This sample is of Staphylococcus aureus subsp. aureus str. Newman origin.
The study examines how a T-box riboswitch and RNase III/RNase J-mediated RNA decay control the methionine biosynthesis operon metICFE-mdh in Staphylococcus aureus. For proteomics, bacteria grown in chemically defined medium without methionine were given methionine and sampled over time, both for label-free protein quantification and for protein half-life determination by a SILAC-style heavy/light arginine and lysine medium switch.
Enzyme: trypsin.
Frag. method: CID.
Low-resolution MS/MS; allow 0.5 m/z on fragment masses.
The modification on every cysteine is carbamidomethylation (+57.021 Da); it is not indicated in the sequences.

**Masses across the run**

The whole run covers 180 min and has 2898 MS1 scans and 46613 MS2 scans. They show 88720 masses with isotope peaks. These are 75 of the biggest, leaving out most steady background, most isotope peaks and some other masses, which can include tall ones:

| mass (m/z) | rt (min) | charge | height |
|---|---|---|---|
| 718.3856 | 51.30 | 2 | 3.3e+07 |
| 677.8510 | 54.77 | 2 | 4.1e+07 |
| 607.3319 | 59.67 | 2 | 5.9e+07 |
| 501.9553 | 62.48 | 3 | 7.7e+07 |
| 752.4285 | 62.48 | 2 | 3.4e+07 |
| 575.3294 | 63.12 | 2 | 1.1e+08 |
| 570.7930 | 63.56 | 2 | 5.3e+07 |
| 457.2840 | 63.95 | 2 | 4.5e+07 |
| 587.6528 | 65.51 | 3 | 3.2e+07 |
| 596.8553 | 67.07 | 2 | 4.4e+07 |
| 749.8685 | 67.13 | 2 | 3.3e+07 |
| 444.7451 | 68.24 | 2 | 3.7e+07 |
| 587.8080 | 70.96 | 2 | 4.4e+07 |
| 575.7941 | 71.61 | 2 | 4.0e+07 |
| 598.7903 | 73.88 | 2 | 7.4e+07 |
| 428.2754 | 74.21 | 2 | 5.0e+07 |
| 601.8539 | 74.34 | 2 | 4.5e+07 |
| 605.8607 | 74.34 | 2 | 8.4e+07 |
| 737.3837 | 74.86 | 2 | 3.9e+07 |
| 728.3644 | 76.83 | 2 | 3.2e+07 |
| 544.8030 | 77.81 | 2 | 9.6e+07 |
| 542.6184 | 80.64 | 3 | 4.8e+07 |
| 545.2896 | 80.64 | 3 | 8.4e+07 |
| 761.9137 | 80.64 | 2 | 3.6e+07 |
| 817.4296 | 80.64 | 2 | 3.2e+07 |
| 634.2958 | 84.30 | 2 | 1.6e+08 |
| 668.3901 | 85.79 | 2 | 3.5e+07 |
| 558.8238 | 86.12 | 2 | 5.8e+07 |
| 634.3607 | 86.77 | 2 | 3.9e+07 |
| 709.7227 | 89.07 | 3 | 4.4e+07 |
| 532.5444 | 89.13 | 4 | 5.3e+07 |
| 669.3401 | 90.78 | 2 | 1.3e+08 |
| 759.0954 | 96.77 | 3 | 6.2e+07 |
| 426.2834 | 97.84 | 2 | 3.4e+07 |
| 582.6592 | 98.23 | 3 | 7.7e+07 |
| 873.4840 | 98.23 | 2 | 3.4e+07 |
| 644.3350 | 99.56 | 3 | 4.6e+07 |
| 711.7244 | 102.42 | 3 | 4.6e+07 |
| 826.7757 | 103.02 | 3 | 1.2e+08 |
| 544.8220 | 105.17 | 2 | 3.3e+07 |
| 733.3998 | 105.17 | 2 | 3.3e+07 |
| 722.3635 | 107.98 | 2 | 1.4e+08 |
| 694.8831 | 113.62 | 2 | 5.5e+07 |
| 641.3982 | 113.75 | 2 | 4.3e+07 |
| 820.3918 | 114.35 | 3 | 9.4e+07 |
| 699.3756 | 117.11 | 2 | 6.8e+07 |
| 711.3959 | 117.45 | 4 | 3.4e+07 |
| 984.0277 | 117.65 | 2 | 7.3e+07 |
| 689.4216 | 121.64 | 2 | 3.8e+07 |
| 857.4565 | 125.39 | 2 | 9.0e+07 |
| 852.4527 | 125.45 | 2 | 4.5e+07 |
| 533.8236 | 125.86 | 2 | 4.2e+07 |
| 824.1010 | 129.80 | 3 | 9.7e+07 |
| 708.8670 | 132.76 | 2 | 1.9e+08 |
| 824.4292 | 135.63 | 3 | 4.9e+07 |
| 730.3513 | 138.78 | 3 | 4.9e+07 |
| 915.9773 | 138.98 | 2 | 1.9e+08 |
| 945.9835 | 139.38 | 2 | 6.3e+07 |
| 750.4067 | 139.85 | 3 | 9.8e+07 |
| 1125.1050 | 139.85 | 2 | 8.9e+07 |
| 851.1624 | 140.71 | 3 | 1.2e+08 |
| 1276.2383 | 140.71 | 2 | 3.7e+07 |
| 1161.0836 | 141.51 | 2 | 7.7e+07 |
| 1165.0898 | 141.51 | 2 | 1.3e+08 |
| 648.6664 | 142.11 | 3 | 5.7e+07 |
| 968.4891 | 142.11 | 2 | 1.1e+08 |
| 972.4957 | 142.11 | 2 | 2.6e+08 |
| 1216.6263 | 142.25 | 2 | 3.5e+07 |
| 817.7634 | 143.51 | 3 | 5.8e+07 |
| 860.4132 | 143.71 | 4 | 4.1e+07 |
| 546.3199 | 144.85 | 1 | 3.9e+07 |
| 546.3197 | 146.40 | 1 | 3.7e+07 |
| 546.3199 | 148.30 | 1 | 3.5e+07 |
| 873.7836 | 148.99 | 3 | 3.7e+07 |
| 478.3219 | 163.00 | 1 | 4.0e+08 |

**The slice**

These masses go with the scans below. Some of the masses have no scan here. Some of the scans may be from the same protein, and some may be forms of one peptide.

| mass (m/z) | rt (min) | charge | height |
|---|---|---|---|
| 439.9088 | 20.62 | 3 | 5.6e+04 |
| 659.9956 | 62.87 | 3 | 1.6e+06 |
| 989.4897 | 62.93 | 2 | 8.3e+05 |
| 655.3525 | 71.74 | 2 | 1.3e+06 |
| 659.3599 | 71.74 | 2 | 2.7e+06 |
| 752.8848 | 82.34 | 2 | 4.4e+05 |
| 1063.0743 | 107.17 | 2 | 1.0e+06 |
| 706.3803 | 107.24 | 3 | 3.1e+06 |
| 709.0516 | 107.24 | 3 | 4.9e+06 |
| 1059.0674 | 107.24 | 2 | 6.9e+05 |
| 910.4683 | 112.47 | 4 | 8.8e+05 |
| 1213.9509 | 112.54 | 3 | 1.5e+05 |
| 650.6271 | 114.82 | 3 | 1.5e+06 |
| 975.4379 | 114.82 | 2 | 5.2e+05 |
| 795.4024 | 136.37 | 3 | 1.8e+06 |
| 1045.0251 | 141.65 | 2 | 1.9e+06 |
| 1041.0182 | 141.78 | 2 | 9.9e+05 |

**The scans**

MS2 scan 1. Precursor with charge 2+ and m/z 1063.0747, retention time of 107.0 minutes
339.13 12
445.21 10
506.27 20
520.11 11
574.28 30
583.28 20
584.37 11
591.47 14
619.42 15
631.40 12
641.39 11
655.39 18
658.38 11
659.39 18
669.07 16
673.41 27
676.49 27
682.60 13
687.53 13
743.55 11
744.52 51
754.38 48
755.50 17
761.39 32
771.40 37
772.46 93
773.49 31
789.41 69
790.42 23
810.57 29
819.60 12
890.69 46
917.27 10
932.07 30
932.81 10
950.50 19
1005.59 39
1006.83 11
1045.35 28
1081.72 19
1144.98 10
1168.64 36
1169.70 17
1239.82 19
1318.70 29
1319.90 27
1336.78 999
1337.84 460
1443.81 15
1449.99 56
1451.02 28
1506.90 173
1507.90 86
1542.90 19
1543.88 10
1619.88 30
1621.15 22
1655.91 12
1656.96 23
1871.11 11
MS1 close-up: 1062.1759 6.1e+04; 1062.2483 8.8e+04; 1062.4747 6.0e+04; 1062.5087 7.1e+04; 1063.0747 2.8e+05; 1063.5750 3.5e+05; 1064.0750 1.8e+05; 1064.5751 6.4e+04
Peak labels: 583.28 -> y5 | 819.60 -> y7 | 890.69 -> y8 | 1005.59 -> y9 | 1168.64 -> y10 | 1336.78 -> y12 | 1449.99 -> y13 | 1506.90 -> y14 | 1619.88 -> y15 | 810.57 -> y15²⁺ | 932.07 -> y17²⁺ | 506.27 -> b4 | 676.49 -> b6 | 789.41 -> b7 | 1655.91 -> b15 | 1318.70 -> y12-H2O | 658.38 -> b6-H2O | 771.40 -> b7-H2O | 772.46 -> b7-NH3 | 761.39 -> a7 | 773.49 -> b7-NH3 isotope | 790.42 -> b7 isotope | 1169.70 -> y10 isotope | 1337.84 -> y12 isotope | 1451.02 -> y13 isotope | 1507.90 -> y14 isotope
First choice: YVNELGLPAYDAHVLTLTK(+8.01) - very high, 99%
Protein: Aspartyl/glutamyl-tRNA(Asn/Gln) amidotransferase subunit B (gatB, A6QIC7)

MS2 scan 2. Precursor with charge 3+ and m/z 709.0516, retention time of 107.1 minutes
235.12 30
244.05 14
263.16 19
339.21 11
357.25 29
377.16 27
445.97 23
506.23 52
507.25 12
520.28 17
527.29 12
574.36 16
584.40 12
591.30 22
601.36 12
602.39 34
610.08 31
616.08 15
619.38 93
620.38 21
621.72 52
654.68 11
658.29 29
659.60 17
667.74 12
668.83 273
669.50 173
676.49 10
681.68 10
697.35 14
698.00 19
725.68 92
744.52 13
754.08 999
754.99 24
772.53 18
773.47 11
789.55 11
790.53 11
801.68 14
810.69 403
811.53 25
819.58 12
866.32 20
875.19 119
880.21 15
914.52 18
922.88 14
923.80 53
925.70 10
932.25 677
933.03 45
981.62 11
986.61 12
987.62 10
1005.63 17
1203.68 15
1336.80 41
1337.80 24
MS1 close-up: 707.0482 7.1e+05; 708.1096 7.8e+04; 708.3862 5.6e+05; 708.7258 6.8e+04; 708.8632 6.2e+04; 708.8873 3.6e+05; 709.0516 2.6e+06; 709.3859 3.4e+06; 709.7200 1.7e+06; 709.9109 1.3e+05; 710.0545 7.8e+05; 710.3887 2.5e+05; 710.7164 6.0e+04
Same neutral mass as scan 1, in a different charge state and at about the same time. The peaks in common include that scan's b4, y12, y15²⁺ and y17²⁺.
Peak labels: 445.97 -> y8²⁺ | 1336.80 -> y12 | 668.83 -> y12²⁺ | 725.68 -> y13²⁺ | 754.08 -> y14²⁺ | 810.69 -> y15²⁺ | 875.19 -> y16²⁺ | 932.25 -> y17²⁺ | 621.72 -> y17³⁺ | 377.16 -> b3 | 506.23 -> b4 | 619.38 -> b5 | 602.39 -> b5-NH3 | 658.29 -> b6-H2O | 235.12 -> a2 | 591.30 -> a5 | 507.25 -> b4 isotope | 1337.80 -> y12 isotope
First choice: YVNELGLPAYDAHVLTLTK(+8.01) - very high, 99%
Protein: Aspartyl/glutamyl-tRNA(Asn/Gln) amidotransferase subunit B (gatB, A6QIC7)

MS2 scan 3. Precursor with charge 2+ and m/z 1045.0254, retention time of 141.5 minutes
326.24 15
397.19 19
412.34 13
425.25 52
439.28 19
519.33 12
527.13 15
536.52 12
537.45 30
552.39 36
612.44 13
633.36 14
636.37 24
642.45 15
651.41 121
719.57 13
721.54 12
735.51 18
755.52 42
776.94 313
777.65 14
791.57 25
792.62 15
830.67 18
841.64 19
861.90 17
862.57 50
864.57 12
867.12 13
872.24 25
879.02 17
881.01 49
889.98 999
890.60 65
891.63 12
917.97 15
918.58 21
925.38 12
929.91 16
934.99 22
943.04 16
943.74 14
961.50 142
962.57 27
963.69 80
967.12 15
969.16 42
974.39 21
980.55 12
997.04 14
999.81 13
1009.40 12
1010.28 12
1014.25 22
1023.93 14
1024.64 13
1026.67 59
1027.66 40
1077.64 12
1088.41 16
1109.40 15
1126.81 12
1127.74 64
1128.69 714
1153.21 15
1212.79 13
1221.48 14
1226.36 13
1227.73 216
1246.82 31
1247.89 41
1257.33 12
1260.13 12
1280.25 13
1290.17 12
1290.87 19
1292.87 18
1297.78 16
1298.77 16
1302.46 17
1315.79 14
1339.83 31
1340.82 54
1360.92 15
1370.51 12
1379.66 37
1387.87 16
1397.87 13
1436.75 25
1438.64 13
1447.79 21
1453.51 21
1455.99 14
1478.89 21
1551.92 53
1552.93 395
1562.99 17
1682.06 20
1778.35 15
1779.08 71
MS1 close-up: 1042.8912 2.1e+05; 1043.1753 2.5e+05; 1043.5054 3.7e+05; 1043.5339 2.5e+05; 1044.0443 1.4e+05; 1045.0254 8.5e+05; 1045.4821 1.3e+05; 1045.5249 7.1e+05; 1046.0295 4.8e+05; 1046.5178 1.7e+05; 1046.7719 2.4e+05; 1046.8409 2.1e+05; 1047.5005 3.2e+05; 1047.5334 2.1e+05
Peak labels: 755.52 -> y6 | 918.58 -> y7 | 1128.69 -> y9 | 1227.73 -> y10 | 1340.82 -> y11 | 1552.93 -> y13 | 776.94 -> y13²⁺ | 1779.08 -> y15 | 889.98 -> y15²⁺ | 963.69 -> y16²⁺ | 537.45 -> b4 | 862.57 -> b7 | 961.50 -> b8 | 1447.79 -> b12 | 881.01 -> y15-H2O²⁺ | 962.57 -> b8 isotope
First choice: YFPEPDIVPLYIDDAWK(+8.01) - very high, 99%
Protein: Aspartyl/glutamyl-tRNA(Asn/Gln) amidotransferase subunit B (gatB, A6QIC7)

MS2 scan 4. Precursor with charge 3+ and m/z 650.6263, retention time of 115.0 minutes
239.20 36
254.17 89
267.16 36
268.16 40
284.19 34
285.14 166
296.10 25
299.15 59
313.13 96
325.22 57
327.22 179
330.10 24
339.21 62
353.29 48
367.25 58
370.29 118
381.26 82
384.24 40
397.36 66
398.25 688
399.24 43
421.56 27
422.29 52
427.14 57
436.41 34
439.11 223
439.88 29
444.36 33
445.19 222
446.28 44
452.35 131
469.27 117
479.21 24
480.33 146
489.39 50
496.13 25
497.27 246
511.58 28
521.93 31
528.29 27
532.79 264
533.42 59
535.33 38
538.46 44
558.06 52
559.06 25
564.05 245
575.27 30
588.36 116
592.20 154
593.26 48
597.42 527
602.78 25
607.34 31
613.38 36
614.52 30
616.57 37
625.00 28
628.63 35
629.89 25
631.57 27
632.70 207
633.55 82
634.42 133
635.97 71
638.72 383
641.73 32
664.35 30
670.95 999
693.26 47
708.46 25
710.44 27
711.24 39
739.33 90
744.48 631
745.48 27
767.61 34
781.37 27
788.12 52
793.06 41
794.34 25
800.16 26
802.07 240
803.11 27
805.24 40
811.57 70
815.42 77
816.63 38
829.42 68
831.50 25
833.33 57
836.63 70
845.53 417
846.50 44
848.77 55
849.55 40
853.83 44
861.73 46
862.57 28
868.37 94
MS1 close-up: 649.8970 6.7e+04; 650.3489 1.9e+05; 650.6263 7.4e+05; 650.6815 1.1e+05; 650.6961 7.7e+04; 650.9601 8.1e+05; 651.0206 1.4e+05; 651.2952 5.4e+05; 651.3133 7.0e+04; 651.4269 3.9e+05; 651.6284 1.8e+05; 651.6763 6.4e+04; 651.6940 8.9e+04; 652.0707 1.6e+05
Peak labels: 254.17 -> y2 | 497.27 -> y5 | 634.42 -> y6 | 439.11 -> y8²⁺ | 532.79 -> y10²⁺ | 597.42 -> y11²⁺ | 670.95 -> y12²⁺ | 744.48 -> y13²⁺ | 802.07 -> y14²⁺ | 845.53 -> y15²⁺ | 564.05 -> y15³⁺ | 588.36 -> y11-H2O²⁺ | 445.19 -> b4-H2O | 592.20 -> b5-H2O | 739.33 -> b6-H2O | 868.37 -> b7-H2O | 480.33 -> y5-NH3 or y9-H2O²⁺ | 446.28 -> b4-H2O isotope | 593.26 -> b5-H2O isotope
First choice: EMSDFFESTIEHGADVK(+8.01) - very high, 99%
Protein: Aspartyl/glutamyl-tRNA(Asn/Gln) amidotransferase subunit B (gatB, A6QIC7)

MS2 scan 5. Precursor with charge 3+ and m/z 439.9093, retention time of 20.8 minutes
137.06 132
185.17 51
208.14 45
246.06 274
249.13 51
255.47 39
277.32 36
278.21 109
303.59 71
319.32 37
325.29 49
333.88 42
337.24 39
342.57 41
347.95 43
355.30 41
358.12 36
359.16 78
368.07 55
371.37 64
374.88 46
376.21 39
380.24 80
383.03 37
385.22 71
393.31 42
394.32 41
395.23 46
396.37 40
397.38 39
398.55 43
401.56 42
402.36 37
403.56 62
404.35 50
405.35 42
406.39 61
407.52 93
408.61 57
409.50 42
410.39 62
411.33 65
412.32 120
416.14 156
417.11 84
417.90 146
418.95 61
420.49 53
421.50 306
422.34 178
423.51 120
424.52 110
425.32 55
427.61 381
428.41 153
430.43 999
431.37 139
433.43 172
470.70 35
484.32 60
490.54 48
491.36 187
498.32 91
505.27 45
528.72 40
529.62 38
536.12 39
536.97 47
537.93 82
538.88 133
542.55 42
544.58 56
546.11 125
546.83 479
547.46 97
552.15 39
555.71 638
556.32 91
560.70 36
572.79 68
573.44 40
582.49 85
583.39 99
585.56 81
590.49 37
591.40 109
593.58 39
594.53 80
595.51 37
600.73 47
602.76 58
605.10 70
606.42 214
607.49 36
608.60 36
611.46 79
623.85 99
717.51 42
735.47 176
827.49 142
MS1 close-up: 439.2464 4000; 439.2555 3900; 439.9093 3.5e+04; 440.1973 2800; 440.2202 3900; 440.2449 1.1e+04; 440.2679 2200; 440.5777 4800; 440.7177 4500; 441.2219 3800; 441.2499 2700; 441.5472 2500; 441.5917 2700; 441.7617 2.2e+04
Peak labels: no ion series assigned
First choice: no reliable match

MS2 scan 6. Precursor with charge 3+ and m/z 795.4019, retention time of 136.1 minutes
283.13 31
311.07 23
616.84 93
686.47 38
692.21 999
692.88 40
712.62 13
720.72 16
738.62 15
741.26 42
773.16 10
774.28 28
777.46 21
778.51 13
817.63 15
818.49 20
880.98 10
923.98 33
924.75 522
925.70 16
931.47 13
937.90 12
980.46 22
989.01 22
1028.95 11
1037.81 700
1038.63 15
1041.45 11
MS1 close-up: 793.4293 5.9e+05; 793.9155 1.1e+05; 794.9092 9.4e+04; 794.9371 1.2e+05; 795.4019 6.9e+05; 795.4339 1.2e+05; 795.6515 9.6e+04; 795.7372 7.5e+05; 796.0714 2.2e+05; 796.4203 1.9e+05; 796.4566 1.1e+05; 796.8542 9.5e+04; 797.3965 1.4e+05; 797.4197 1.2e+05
Peak labels: 924.75 -> y15²⁺ | 616.84 -> y15³⁺ | 989.01 -> y16²⁺ | 1037.81 -> y17²⁺ | 692.21 -> y17³⁺ | 741.26 -> y18³⁺ | 311.07 -> b2 | 283.13 -> a2
First choice: YFPEPDIVPLYIDDAWK(+8.01)ER(+10.01) - high, 90%
Protein: Aspartyl/glutamyl-tRNA(Asn/Gln) amidotransferase subunit B (gatB, A6QIC7)

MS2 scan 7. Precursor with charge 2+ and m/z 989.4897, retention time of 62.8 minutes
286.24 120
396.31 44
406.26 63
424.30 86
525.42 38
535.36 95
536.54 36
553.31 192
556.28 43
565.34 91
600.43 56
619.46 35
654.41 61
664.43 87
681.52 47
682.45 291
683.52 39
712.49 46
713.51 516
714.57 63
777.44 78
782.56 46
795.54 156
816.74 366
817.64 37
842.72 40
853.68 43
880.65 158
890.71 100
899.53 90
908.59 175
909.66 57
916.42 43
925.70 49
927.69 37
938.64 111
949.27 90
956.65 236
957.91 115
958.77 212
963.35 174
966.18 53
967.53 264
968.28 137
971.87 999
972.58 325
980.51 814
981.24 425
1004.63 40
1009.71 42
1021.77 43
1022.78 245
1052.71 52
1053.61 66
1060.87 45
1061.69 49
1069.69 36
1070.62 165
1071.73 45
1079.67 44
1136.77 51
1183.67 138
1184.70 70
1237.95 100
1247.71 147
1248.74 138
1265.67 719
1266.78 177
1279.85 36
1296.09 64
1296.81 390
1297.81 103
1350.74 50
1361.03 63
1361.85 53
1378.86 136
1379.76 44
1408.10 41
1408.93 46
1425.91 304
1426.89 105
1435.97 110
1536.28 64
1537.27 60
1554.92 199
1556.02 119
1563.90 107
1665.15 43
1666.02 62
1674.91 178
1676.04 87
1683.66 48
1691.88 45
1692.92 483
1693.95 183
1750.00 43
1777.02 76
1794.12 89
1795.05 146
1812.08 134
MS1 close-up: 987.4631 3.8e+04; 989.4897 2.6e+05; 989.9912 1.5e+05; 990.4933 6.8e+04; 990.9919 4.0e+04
Peak labels: 286.24 -> y2 | 600.43 -> y5 | 713.51 -> y6 | 899.53 -> y8 | 956.65 -> y9 | 1070.62 -> y10 | 1183.67 -> y11 | 1296.81 -> y12 | 1425.91 -> y13 | 1554.92 -> y14 | 1812.08 -> y16 | 424.30 -> b3 | 553.31 -> b4 | 682.45 -> b5 | 795.54 -> b6 | 908.59 -> b7 | 1022.78 -> b8 | 1079.67 -> b9 | 1136.77 -> b10 | 1265.67 -> b11 | 1378.86 -> b12 | 1435.97 -> b13 | 1563.90 -> b14 | 1692.92 -> b15 | 1794.12 -> b16 | 938.64 -> y9-H2O | 1052.71 -> y10-H2O | 1053.61 -> y10-NH3 | 1279.85 -> y12-NH3 | 1666.02 -> y15-H2O | 1795.05 -> y16-NH3 | 406.26 -> b3-H2O | 535.36 -> b4-H2O | 664.43 -> b5-H2O | 777.44 -> b6-H2O | 890.71 -> b7-H2O | 1004.63 -> b8-H2O | 1061.69 -> b9-H2O | 1247.71 -> b11-H2O | 1674.91 -> b15-H2O | 1777.02 -> b16-NH3 | 396.31 -> a3 | 654.41 -> a5 | 880.65 -> a7 | 980.51 -> precursor-H2O²⁺ | 536.54 -> b4-H2O isotope | 683.52 -> b5 isotope | 714.57 -> y6 isotope | 909.66 -> b7 isotope | 1071.73 -> y10 isotope | 1184.70 -> y11 isotope | 1266.78 -> b11 isotope | 1297.81 -> y12 isotope | 1379.76 -> b12 isotope | 1426.89 -> y13 isotope | 1556.02 -> y14 isotope | 1676.04 -> b15-H2O isotope | 1693.95 -> b15 isotope
First choice: R(+10.01)QEEELLNGGEIGQETR(+10.01) - very high, 99%
Protein: Aspartyl/glutamyl-tRNA(Asn/Gln) amidotransferase subunit B (gatB, A6QIC7)

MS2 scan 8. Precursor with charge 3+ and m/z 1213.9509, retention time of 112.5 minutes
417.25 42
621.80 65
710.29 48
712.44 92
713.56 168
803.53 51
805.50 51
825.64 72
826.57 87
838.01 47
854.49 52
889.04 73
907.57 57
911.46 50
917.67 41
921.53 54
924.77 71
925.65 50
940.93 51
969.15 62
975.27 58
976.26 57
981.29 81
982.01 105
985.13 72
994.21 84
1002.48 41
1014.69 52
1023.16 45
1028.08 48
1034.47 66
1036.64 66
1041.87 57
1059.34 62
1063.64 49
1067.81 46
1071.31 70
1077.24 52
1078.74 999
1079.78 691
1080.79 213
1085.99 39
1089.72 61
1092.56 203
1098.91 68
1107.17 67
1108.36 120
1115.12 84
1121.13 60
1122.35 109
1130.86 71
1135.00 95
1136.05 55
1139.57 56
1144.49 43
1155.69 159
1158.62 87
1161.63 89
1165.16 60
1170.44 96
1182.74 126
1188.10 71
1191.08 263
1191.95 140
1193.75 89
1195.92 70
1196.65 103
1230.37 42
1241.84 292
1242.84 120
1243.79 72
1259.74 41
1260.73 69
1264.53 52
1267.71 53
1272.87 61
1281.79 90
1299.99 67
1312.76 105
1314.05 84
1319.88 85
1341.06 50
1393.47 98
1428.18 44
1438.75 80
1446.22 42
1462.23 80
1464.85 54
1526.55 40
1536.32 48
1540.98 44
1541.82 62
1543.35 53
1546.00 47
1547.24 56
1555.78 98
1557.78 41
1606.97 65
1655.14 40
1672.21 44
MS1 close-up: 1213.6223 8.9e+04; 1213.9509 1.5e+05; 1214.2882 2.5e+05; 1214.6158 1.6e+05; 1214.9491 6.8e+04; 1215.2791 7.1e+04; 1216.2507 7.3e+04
Peak labels: 417.25 -> y3 | 712.44 -> y6 | 825.64 -> y7 | 924.77 -> y8 | 1078.74 -> y10 | 1241.84 -> y11 | 1312.76 -> y12 | 713.56 -> y13²⁺ | 1540.98 -> y14 | 1319.88 -> y25²⁺ | 1393.47 -> y26²⁺ | 1546.00 -> y29²⁺ | 1092.56 -> y31³⁺ | 1170.44 -> y33³⁺ | 1002.48 -> b9 | 1259.74 -> b12 | 1557.78 -> b15 | 994.21 -> b19²⁺ | 1108.36 -> b21²⁺ | 1281.79 -> b24²⁺ | 1464.85 -> b28²⁺ | 1155.69 -> b22-H2O²⁺ | 1191.08 -> y22²⁺ or b23-H2O²⁺ | 925.65 -> y8 isotope | 1079.78 -> y10 isotope | 1242.84 -> y11 isotope
First choice: MFSPSPAHFGAEPNSNTN(+0.98)VIDLAYPGVLPVVNKR - low, 50%; alternatively MFSPSPAHFGAEPNSN(+0.98)TNVIDLAYPGVLPVVNKR - very low, 20%; alternatively MFSPSPAHFGAEPN(+0.98)SNTNVIDLAYPGVLPVVNKR - very low, 10%
Too few site-determining ions to place the modification firmly.
Protein: Aspartyl/glutamyl-tRNA(Asn/Gln) amidotransferase subunit B (gatB, A6QIC7), if the peptide is right

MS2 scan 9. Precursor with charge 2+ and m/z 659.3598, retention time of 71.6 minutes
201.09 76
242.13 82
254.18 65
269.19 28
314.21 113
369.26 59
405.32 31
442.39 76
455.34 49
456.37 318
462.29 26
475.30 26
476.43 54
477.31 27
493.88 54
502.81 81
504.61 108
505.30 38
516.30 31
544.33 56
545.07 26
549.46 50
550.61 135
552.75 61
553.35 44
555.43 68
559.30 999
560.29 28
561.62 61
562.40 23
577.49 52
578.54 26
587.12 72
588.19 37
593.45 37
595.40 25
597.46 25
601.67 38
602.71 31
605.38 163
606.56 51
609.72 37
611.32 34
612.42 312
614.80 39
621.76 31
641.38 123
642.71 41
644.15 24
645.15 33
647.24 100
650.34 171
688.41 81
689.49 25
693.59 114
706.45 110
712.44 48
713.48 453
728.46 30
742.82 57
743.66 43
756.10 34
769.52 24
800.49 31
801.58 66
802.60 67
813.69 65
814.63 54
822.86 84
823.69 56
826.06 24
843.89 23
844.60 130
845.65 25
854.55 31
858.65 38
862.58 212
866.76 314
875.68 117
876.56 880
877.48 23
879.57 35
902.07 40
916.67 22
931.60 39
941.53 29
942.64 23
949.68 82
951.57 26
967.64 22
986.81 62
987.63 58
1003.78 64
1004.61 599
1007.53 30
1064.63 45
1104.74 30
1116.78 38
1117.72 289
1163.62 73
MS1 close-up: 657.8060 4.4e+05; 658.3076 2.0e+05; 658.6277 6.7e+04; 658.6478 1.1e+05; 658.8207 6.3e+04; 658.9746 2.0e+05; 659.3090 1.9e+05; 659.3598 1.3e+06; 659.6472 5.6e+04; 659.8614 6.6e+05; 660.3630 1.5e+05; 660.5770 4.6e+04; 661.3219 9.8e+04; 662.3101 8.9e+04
Peak labels: 369.26 -> y3 | 456.37 -> y4 | 555.43 -> y5 | 612.42 -> y6 | 713.48 -> y7 | 876.56 -> y8 | 1004.61 -> y9 | 502.81 -> y9²⁺ | 1117.72 -> y10 | 559.30 -> y10²⁺ | 314.21 -> b3 | 442.39 -> b4 | 605.38 -> b5 | 706.45 -> b6 | 862.58 -> b8 | 949.68 -> b9 | 1064.63 -> b10 | 1163.62 -> b11 | 595.40 -> y6-NH3 | 550.61 -> y10-H2O²⁺ | 688.41 -> b6-H2O | 844.60 -> b8-H2O | 931.60 -> b9-H2O | 577.49 -> a5 | 650.34 -> precursor-H2O²⁺ | 606.56 -> b5 isotope | 845.65 -> b8-H2O isotope | 877.48 -> y8 isotope
First choice: SIIQYTGVSDVK(+8.01) - very high, 99%
Protein: Aspartyl/glutamyl-tRNA(Asn/Gln) amidotransferase subunit B (gatB, A6QIC7)

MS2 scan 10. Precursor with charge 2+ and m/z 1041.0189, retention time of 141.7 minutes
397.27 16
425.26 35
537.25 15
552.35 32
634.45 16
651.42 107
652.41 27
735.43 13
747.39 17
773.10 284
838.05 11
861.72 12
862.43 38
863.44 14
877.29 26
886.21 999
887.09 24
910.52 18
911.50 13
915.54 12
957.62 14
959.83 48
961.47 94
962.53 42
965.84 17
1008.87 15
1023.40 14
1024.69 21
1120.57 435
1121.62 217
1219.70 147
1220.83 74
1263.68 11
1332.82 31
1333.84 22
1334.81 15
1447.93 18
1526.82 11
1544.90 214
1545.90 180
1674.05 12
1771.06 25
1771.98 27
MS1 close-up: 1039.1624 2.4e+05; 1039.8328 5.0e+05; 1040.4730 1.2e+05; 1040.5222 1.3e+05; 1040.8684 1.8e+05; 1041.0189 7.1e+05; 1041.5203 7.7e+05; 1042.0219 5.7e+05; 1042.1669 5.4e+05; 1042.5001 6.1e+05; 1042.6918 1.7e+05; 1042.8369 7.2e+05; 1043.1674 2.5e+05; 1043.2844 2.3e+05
Relative to scan 3, this peptide measures about 8.01 Da lighter. The peaks in common include that scan's b7 and b8. Shifted by that mass: that scan's y7 to 910.52, y9 to 1120.57, y10 to 1219.70, y11 to 1332.82, y13 to 1544.90.
Peak labels: 910.52 -> y7 | 1120.57 -> y9 | 1219.70 -> y10 | 1332.82 -> y11 | 1544.90 -> y13 | 773.10 -> y13²⁺ | 1771.06 -> y15 | 886.21 -> y15²⁺ | 959.83 -> y16²⁺ | 862.43 -> b7 | 961.47 -> b8 | 877.29 -> y15-H2O²⁺ | 863.44 -> b7 isotope | 911.50 -> y7 isotope | 962.53 -> b8 isotope | 1121.62 -> y9 isotope | 1220.83 -> y10 isotope | 1333.84 -> y11 isotope | 1545.90 -> y13 isotope | 1771.98 -> y15 isotope
First choice: YFPEPDIVPLYIDDAWK - very high, 99%
Protein: Aspartyl/glutamyl-tRNA(Asn/Gln) amidotransferase subunit B (gatB, A6QIC7)

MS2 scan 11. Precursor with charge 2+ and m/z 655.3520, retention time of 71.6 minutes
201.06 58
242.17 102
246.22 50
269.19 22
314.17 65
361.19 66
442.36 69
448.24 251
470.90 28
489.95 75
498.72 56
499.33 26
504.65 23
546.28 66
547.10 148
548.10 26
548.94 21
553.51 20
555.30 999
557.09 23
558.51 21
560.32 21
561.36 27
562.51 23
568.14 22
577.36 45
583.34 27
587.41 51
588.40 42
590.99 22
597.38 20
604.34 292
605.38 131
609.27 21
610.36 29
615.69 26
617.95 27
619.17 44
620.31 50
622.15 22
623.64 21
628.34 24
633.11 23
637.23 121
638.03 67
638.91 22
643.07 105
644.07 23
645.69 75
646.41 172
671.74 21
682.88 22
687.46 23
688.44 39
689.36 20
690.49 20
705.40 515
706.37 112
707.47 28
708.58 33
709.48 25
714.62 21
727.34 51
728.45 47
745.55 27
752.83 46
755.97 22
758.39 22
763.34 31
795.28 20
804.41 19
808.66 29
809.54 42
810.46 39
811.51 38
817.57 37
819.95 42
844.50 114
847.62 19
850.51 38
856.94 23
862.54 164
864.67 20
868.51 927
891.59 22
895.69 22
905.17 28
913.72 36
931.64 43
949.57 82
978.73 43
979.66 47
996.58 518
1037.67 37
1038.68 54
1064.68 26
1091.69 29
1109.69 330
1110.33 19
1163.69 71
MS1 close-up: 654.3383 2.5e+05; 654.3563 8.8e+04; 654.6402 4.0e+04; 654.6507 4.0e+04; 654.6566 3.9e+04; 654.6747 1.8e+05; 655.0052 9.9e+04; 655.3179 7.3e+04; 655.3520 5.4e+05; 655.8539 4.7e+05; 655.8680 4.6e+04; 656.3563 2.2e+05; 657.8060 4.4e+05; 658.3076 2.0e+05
Relative to scan 9, this peptide measures about 8.02 Da lighter. The peaks in common include that scan's b3, b4, b5, b8, b9, b10 and b11. Moved by the same mass: scan 9's y3 to 361.19, y4 to 448.24, y6 to 604.34, y7 to 705.40, y8 to 868.51.
Peak labels: 246.22 -> y2 | 361.19 -> y3 | 448.24 -> y4 | 604.34 -> y6 | 705.40 -> y7 | 868.51 -> y8 | 996.58 -> y9 | 1109.69 -> y10 | 555.30 -> y10²⁺ | 314.17 -> b3 | 442.36 -> b4 | 605.38 -> b5 | 862.54 -> b8 | 949.57 -> b9 | 1064.68 -> b10 | 1163.69 -> b11 | 687.46 -> y7-H2O | 850.51 -> y8-H2O | 1091.69 -> y10-H2O | 844.50 -> b8-H2O | 577.36 -> a5 | 646.41 -> precursor-H2O²⁺
First choice: SIIQYTGVSDVK - very high, 99%
Protein: Aspartyl/glutamyl-tRNA(Asn/Gln) amidotransferase subunit B (gatB, A6QIC7)

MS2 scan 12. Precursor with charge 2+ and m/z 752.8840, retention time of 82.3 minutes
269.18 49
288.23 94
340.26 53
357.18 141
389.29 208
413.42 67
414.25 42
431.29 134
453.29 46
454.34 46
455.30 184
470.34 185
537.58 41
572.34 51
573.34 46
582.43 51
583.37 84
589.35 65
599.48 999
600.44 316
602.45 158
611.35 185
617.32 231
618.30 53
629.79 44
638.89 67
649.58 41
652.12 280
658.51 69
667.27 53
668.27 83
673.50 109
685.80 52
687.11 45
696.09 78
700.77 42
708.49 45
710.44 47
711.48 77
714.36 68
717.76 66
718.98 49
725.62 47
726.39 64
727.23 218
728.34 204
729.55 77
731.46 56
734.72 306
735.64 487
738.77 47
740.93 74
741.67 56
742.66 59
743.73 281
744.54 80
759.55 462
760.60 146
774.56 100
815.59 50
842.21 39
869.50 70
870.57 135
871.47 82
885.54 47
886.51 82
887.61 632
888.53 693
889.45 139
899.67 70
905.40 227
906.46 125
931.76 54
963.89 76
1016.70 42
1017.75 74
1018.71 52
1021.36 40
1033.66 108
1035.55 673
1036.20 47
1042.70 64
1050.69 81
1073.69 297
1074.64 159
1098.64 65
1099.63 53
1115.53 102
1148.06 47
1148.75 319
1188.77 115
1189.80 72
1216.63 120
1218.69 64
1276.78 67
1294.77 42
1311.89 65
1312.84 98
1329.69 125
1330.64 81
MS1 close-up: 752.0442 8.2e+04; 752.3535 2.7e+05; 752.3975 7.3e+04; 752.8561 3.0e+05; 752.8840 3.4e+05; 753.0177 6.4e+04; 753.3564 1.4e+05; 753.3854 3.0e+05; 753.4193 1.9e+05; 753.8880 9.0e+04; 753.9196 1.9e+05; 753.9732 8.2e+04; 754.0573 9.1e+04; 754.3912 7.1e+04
Peak labels: 269.18 -> y2 | 455.30 -> y4 | 602.45 -> y5 | 673.50 -> y6 | 774.56 -> y7 | 888.53 -> y8 | 1035.55 -> y9 | 1148.75 -> y10 | 1276.78 -> y11 | 638.89 -> y11²⁺ | 357.18 -> b3 | 470.34 -> b4 | 617.32 -> b5 | 731.46 -> b6 | 870.57 -> y8-H2O | 340.26 -> b3-NH3 | 453.29 -> b4-NH3 | 599.48 -> b5-H2O | 714.36 -> b6-NH3 | 885.54 -> b8-H2O | 886.51 -> b8-NH3 | 1218.69 -> b11-H2O | 589.35 -> a5 | 743.73 -> precursor-H2O²⁺ | 600.44 -> b5-H2O isotope | 618.30 -> b5 isotope | 889.45 -> y8 isotope
First choice: NNQIFNTAFSVNK(+8.01) - very high, 99%
Protein: Hydrolase in agr operon (P55177)

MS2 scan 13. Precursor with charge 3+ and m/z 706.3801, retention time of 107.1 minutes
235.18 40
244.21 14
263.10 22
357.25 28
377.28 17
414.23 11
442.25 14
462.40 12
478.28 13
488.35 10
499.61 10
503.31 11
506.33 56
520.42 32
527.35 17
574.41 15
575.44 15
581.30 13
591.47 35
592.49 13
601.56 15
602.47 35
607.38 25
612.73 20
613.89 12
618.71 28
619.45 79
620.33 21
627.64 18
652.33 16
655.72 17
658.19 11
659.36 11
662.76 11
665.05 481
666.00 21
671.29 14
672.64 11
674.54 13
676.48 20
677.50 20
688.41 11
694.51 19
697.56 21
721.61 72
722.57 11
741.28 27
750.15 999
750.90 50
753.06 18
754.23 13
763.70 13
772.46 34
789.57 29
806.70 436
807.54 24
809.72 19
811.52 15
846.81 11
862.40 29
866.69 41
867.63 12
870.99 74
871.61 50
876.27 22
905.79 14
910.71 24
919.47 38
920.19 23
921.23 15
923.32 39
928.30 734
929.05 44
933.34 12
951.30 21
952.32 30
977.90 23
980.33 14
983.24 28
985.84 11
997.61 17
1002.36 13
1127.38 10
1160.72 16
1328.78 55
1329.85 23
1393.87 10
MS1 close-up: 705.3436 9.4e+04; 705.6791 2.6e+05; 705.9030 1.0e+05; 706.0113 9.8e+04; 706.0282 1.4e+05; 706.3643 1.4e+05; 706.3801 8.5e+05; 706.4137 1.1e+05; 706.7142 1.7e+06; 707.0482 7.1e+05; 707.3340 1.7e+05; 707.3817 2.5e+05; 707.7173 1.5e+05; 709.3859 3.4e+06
Against scan 2, this peptide measures about 8.01 Da lighter. Shared peaks include that scan's b4 and b5. Shifted by that mass, divided by the ion's charge: that scan's y12 to 1328.78, y12²⁺ to 665.05, y13²⁺ to 721.61, y14²⁺ to 750.15, y15²⁺ to 806.70.
Peak labels: 1328.78 -> y12 | 665.05 -> y12²⁺ | 721.61 -> y13²⁺ | 750.15 -> y14²⁺ | 806.70 -> y15²⁺ | 928.30 -> y17²⁺ | 263.10 -> b2 | 506.33 -> b4 | 619.45 -> b5 | 676.48 -> b6 | 789.57 -> b7 | 602.47 -> b5-NH3 | 235.18 -> a2 | 620.33 -> b5 isotope | 1329.85 -> y12 isotope
First choice: YVNELGLPAYDAHVLTLTK - very high, 99%
Protein: Aspartyl/glutamyl-tRNA(Asn/Gln) amidotransferase subunit B (gatB, A6QIC7)

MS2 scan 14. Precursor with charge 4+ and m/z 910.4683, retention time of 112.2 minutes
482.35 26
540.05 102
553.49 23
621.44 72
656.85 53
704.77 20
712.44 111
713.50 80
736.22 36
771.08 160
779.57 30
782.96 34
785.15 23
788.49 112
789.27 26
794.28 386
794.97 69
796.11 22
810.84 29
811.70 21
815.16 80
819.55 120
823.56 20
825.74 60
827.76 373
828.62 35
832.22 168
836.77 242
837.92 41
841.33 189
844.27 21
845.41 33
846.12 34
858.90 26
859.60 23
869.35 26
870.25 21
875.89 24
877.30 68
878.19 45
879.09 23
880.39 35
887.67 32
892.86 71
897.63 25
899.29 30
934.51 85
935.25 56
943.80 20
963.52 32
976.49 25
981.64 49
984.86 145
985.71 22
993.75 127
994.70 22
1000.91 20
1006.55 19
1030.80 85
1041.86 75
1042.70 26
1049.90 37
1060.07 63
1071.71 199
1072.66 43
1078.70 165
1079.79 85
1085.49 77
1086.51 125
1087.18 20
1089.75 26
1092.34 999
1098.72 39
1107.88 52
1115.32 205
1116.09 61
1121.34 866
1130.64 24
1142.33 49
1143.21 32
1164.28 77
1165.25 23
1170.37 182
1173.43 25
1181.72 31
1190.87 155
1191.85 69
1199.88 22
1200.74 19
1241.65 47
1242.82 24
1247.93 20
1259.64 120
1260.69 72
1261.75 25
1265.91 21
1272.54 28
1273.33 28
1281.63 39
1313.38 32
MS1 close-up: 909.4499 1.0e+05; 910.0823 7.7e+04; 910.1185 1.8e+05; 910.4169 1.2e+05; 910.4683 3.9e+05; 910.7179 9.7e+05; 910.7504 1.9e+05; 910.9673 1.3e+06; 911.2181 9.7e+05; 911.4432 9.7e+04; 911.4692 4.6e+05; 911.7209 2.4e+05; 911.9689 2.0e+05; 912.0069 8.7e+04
Peak labels: 712.44 -> y6 | 981.64 -> y9 | 1078.70 -> y10 | 540.05 -> y10²⁺ | 771.08 -> y14²⁺ | 827.76 -> y15²⁺ | 934.51 -> y17²⁺ | 794.28 -> y22³⁺ | 1030.80 -> y29³⁺ | 1092.34 -> y31³⁺ | 1121.34 -> y32³⁺ | 1170.37 -> y33³⁺ | 1130.64 -> b11 | 1259.64 -> b12 | 836.77 -> b16²⁺ | 993.75 -> b19²⁺ | 1190.87 -> y22²⁺ or b23-H2O²⁺ | 1079.79 -> y10 isotope | 1260.69 -> b12 isotope
First choice: MFSPSPAHFGAEPNSNTNVIDLAYPGVLPVVNKR - very high, 99%
Protein: Aspartyl/glutamyl-tRNA(Asn/Gln) amidotransferase subunit B (gatB, A6QIC7)

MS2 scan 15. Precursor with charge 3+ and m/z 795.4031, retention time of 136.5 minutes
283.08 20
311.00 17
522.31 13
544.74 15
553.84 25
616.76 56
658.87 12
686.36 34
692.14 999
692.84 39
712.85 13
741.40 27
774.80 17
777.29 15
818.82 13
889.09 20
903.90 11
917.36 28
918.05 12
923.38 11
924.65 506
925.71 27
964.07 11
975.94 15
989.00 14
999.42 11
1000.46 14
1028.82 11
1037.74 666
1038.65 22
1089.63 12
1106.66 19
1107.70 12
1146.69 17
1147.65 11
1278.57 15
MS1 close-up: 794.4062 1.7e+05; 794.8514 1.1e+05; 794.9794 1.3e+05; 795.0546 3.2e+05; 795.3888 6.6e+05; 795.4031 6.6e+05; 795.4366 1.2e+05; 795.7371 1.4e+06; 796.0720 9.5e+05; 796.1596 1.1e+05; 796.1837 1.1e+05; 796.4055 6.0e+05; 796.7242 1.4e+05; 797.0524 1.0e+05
The same precursor as scan 6 and at about the same time. Shared peaks include scan 6's y15²⁺, y15³⁺, y17²⁺, y17³⁺ and y18³⁺.
Peak labels: 924.65 -> y15²⁺ | 616.76 -> y15³⁺ | 1037.74 -> y17²⁺ | 692.14 -> y17³⁺ | 741.40 -> y18³⁺
First choice: YFPEPDIVPLYIDDAWK(+8.01)ER(+10.01) - low, 55%
Protein: Aspartyl/glutamyl-tRNA(Asn/Gln) amidotransferase subunit B (gatB, A6QIC7), if the peptide is right

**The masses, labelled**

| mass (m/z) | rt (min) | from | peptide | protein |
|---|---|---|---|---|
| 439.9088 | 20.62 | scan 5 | no label | - |
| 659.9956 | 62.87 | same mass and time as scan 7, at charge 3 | R(+10.01)QEEELLNGGEIGQETR(+10.01) | gatB |
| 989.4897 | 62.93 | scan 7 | R(+10.01)QEEELLNGGEIGQETR(+10.01) | gatB |
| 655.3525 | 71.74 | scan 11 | SIIQYTGVSDVK | gatB |
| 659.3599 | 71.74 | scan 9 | SIIQYTGVSDVK(+8.01) | gatB |
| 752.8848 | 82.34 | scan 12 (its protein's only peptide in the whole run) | NNQIFNTAFSVNK(+8.01) | Hydrolase in agr operon (P55177) (rests on one peptide) |
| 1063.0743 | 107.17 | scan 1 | YVNELGLPAYDAHVLTLTK(+8.01) | gatB |
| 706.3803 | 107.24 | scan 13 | YVNELGLPAYDAHVLTLTK | gatB |
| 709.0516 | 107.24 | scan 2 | YVNELGLPAYDAHVLTLTK(+8.01) | gatB |
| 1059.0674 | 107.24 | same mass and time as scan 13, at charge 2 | YVNELGLPAYDAHVLTLTK | gatB |
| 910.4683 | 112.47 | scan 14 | MFSPSPAHFGAEPNSNTNVIDLAYPGVLPVVNKR | gatB |
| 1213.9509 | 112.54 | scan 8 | MFSPSPAHFGAEPNSNTN(+0.98)VIDLAYPGVLPVVNKR (only a guess) | gatB, if the peptide is right |
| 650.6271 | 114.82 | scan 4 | EMSDFFESTIEHGADVK(+8.01) | gatB |
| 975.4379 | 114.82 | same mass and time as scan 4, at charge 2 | EMSDFFESTIEHGADVK(+8.01) | gatB |
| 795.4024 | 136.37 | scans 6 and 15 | YFPEPDIVPLYIDDAWK(+8.01)ER(+10.01) | gatB |
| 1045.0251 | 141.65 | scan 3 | YFPEPDIVPLYIDDAWK(+8.01) | gatB |
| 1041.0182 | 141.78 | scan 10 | YFPEPDIVPLYIDDAWK | gatB |

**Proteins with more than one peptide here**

- Scans 1, 2, 3, 4, 6, 7, 9, 10, 11, 13 and 14: 7 peptides of Aspartyl/glutamyl-tRNA(Asn/Gln) amidotransferase subunit B (gatB, A6QIC7). These scans cover residues 21-54, 172-183, 230-246, 269-287 and 303-338 of its 475 residues. Scans 8 and 15 may belong here too.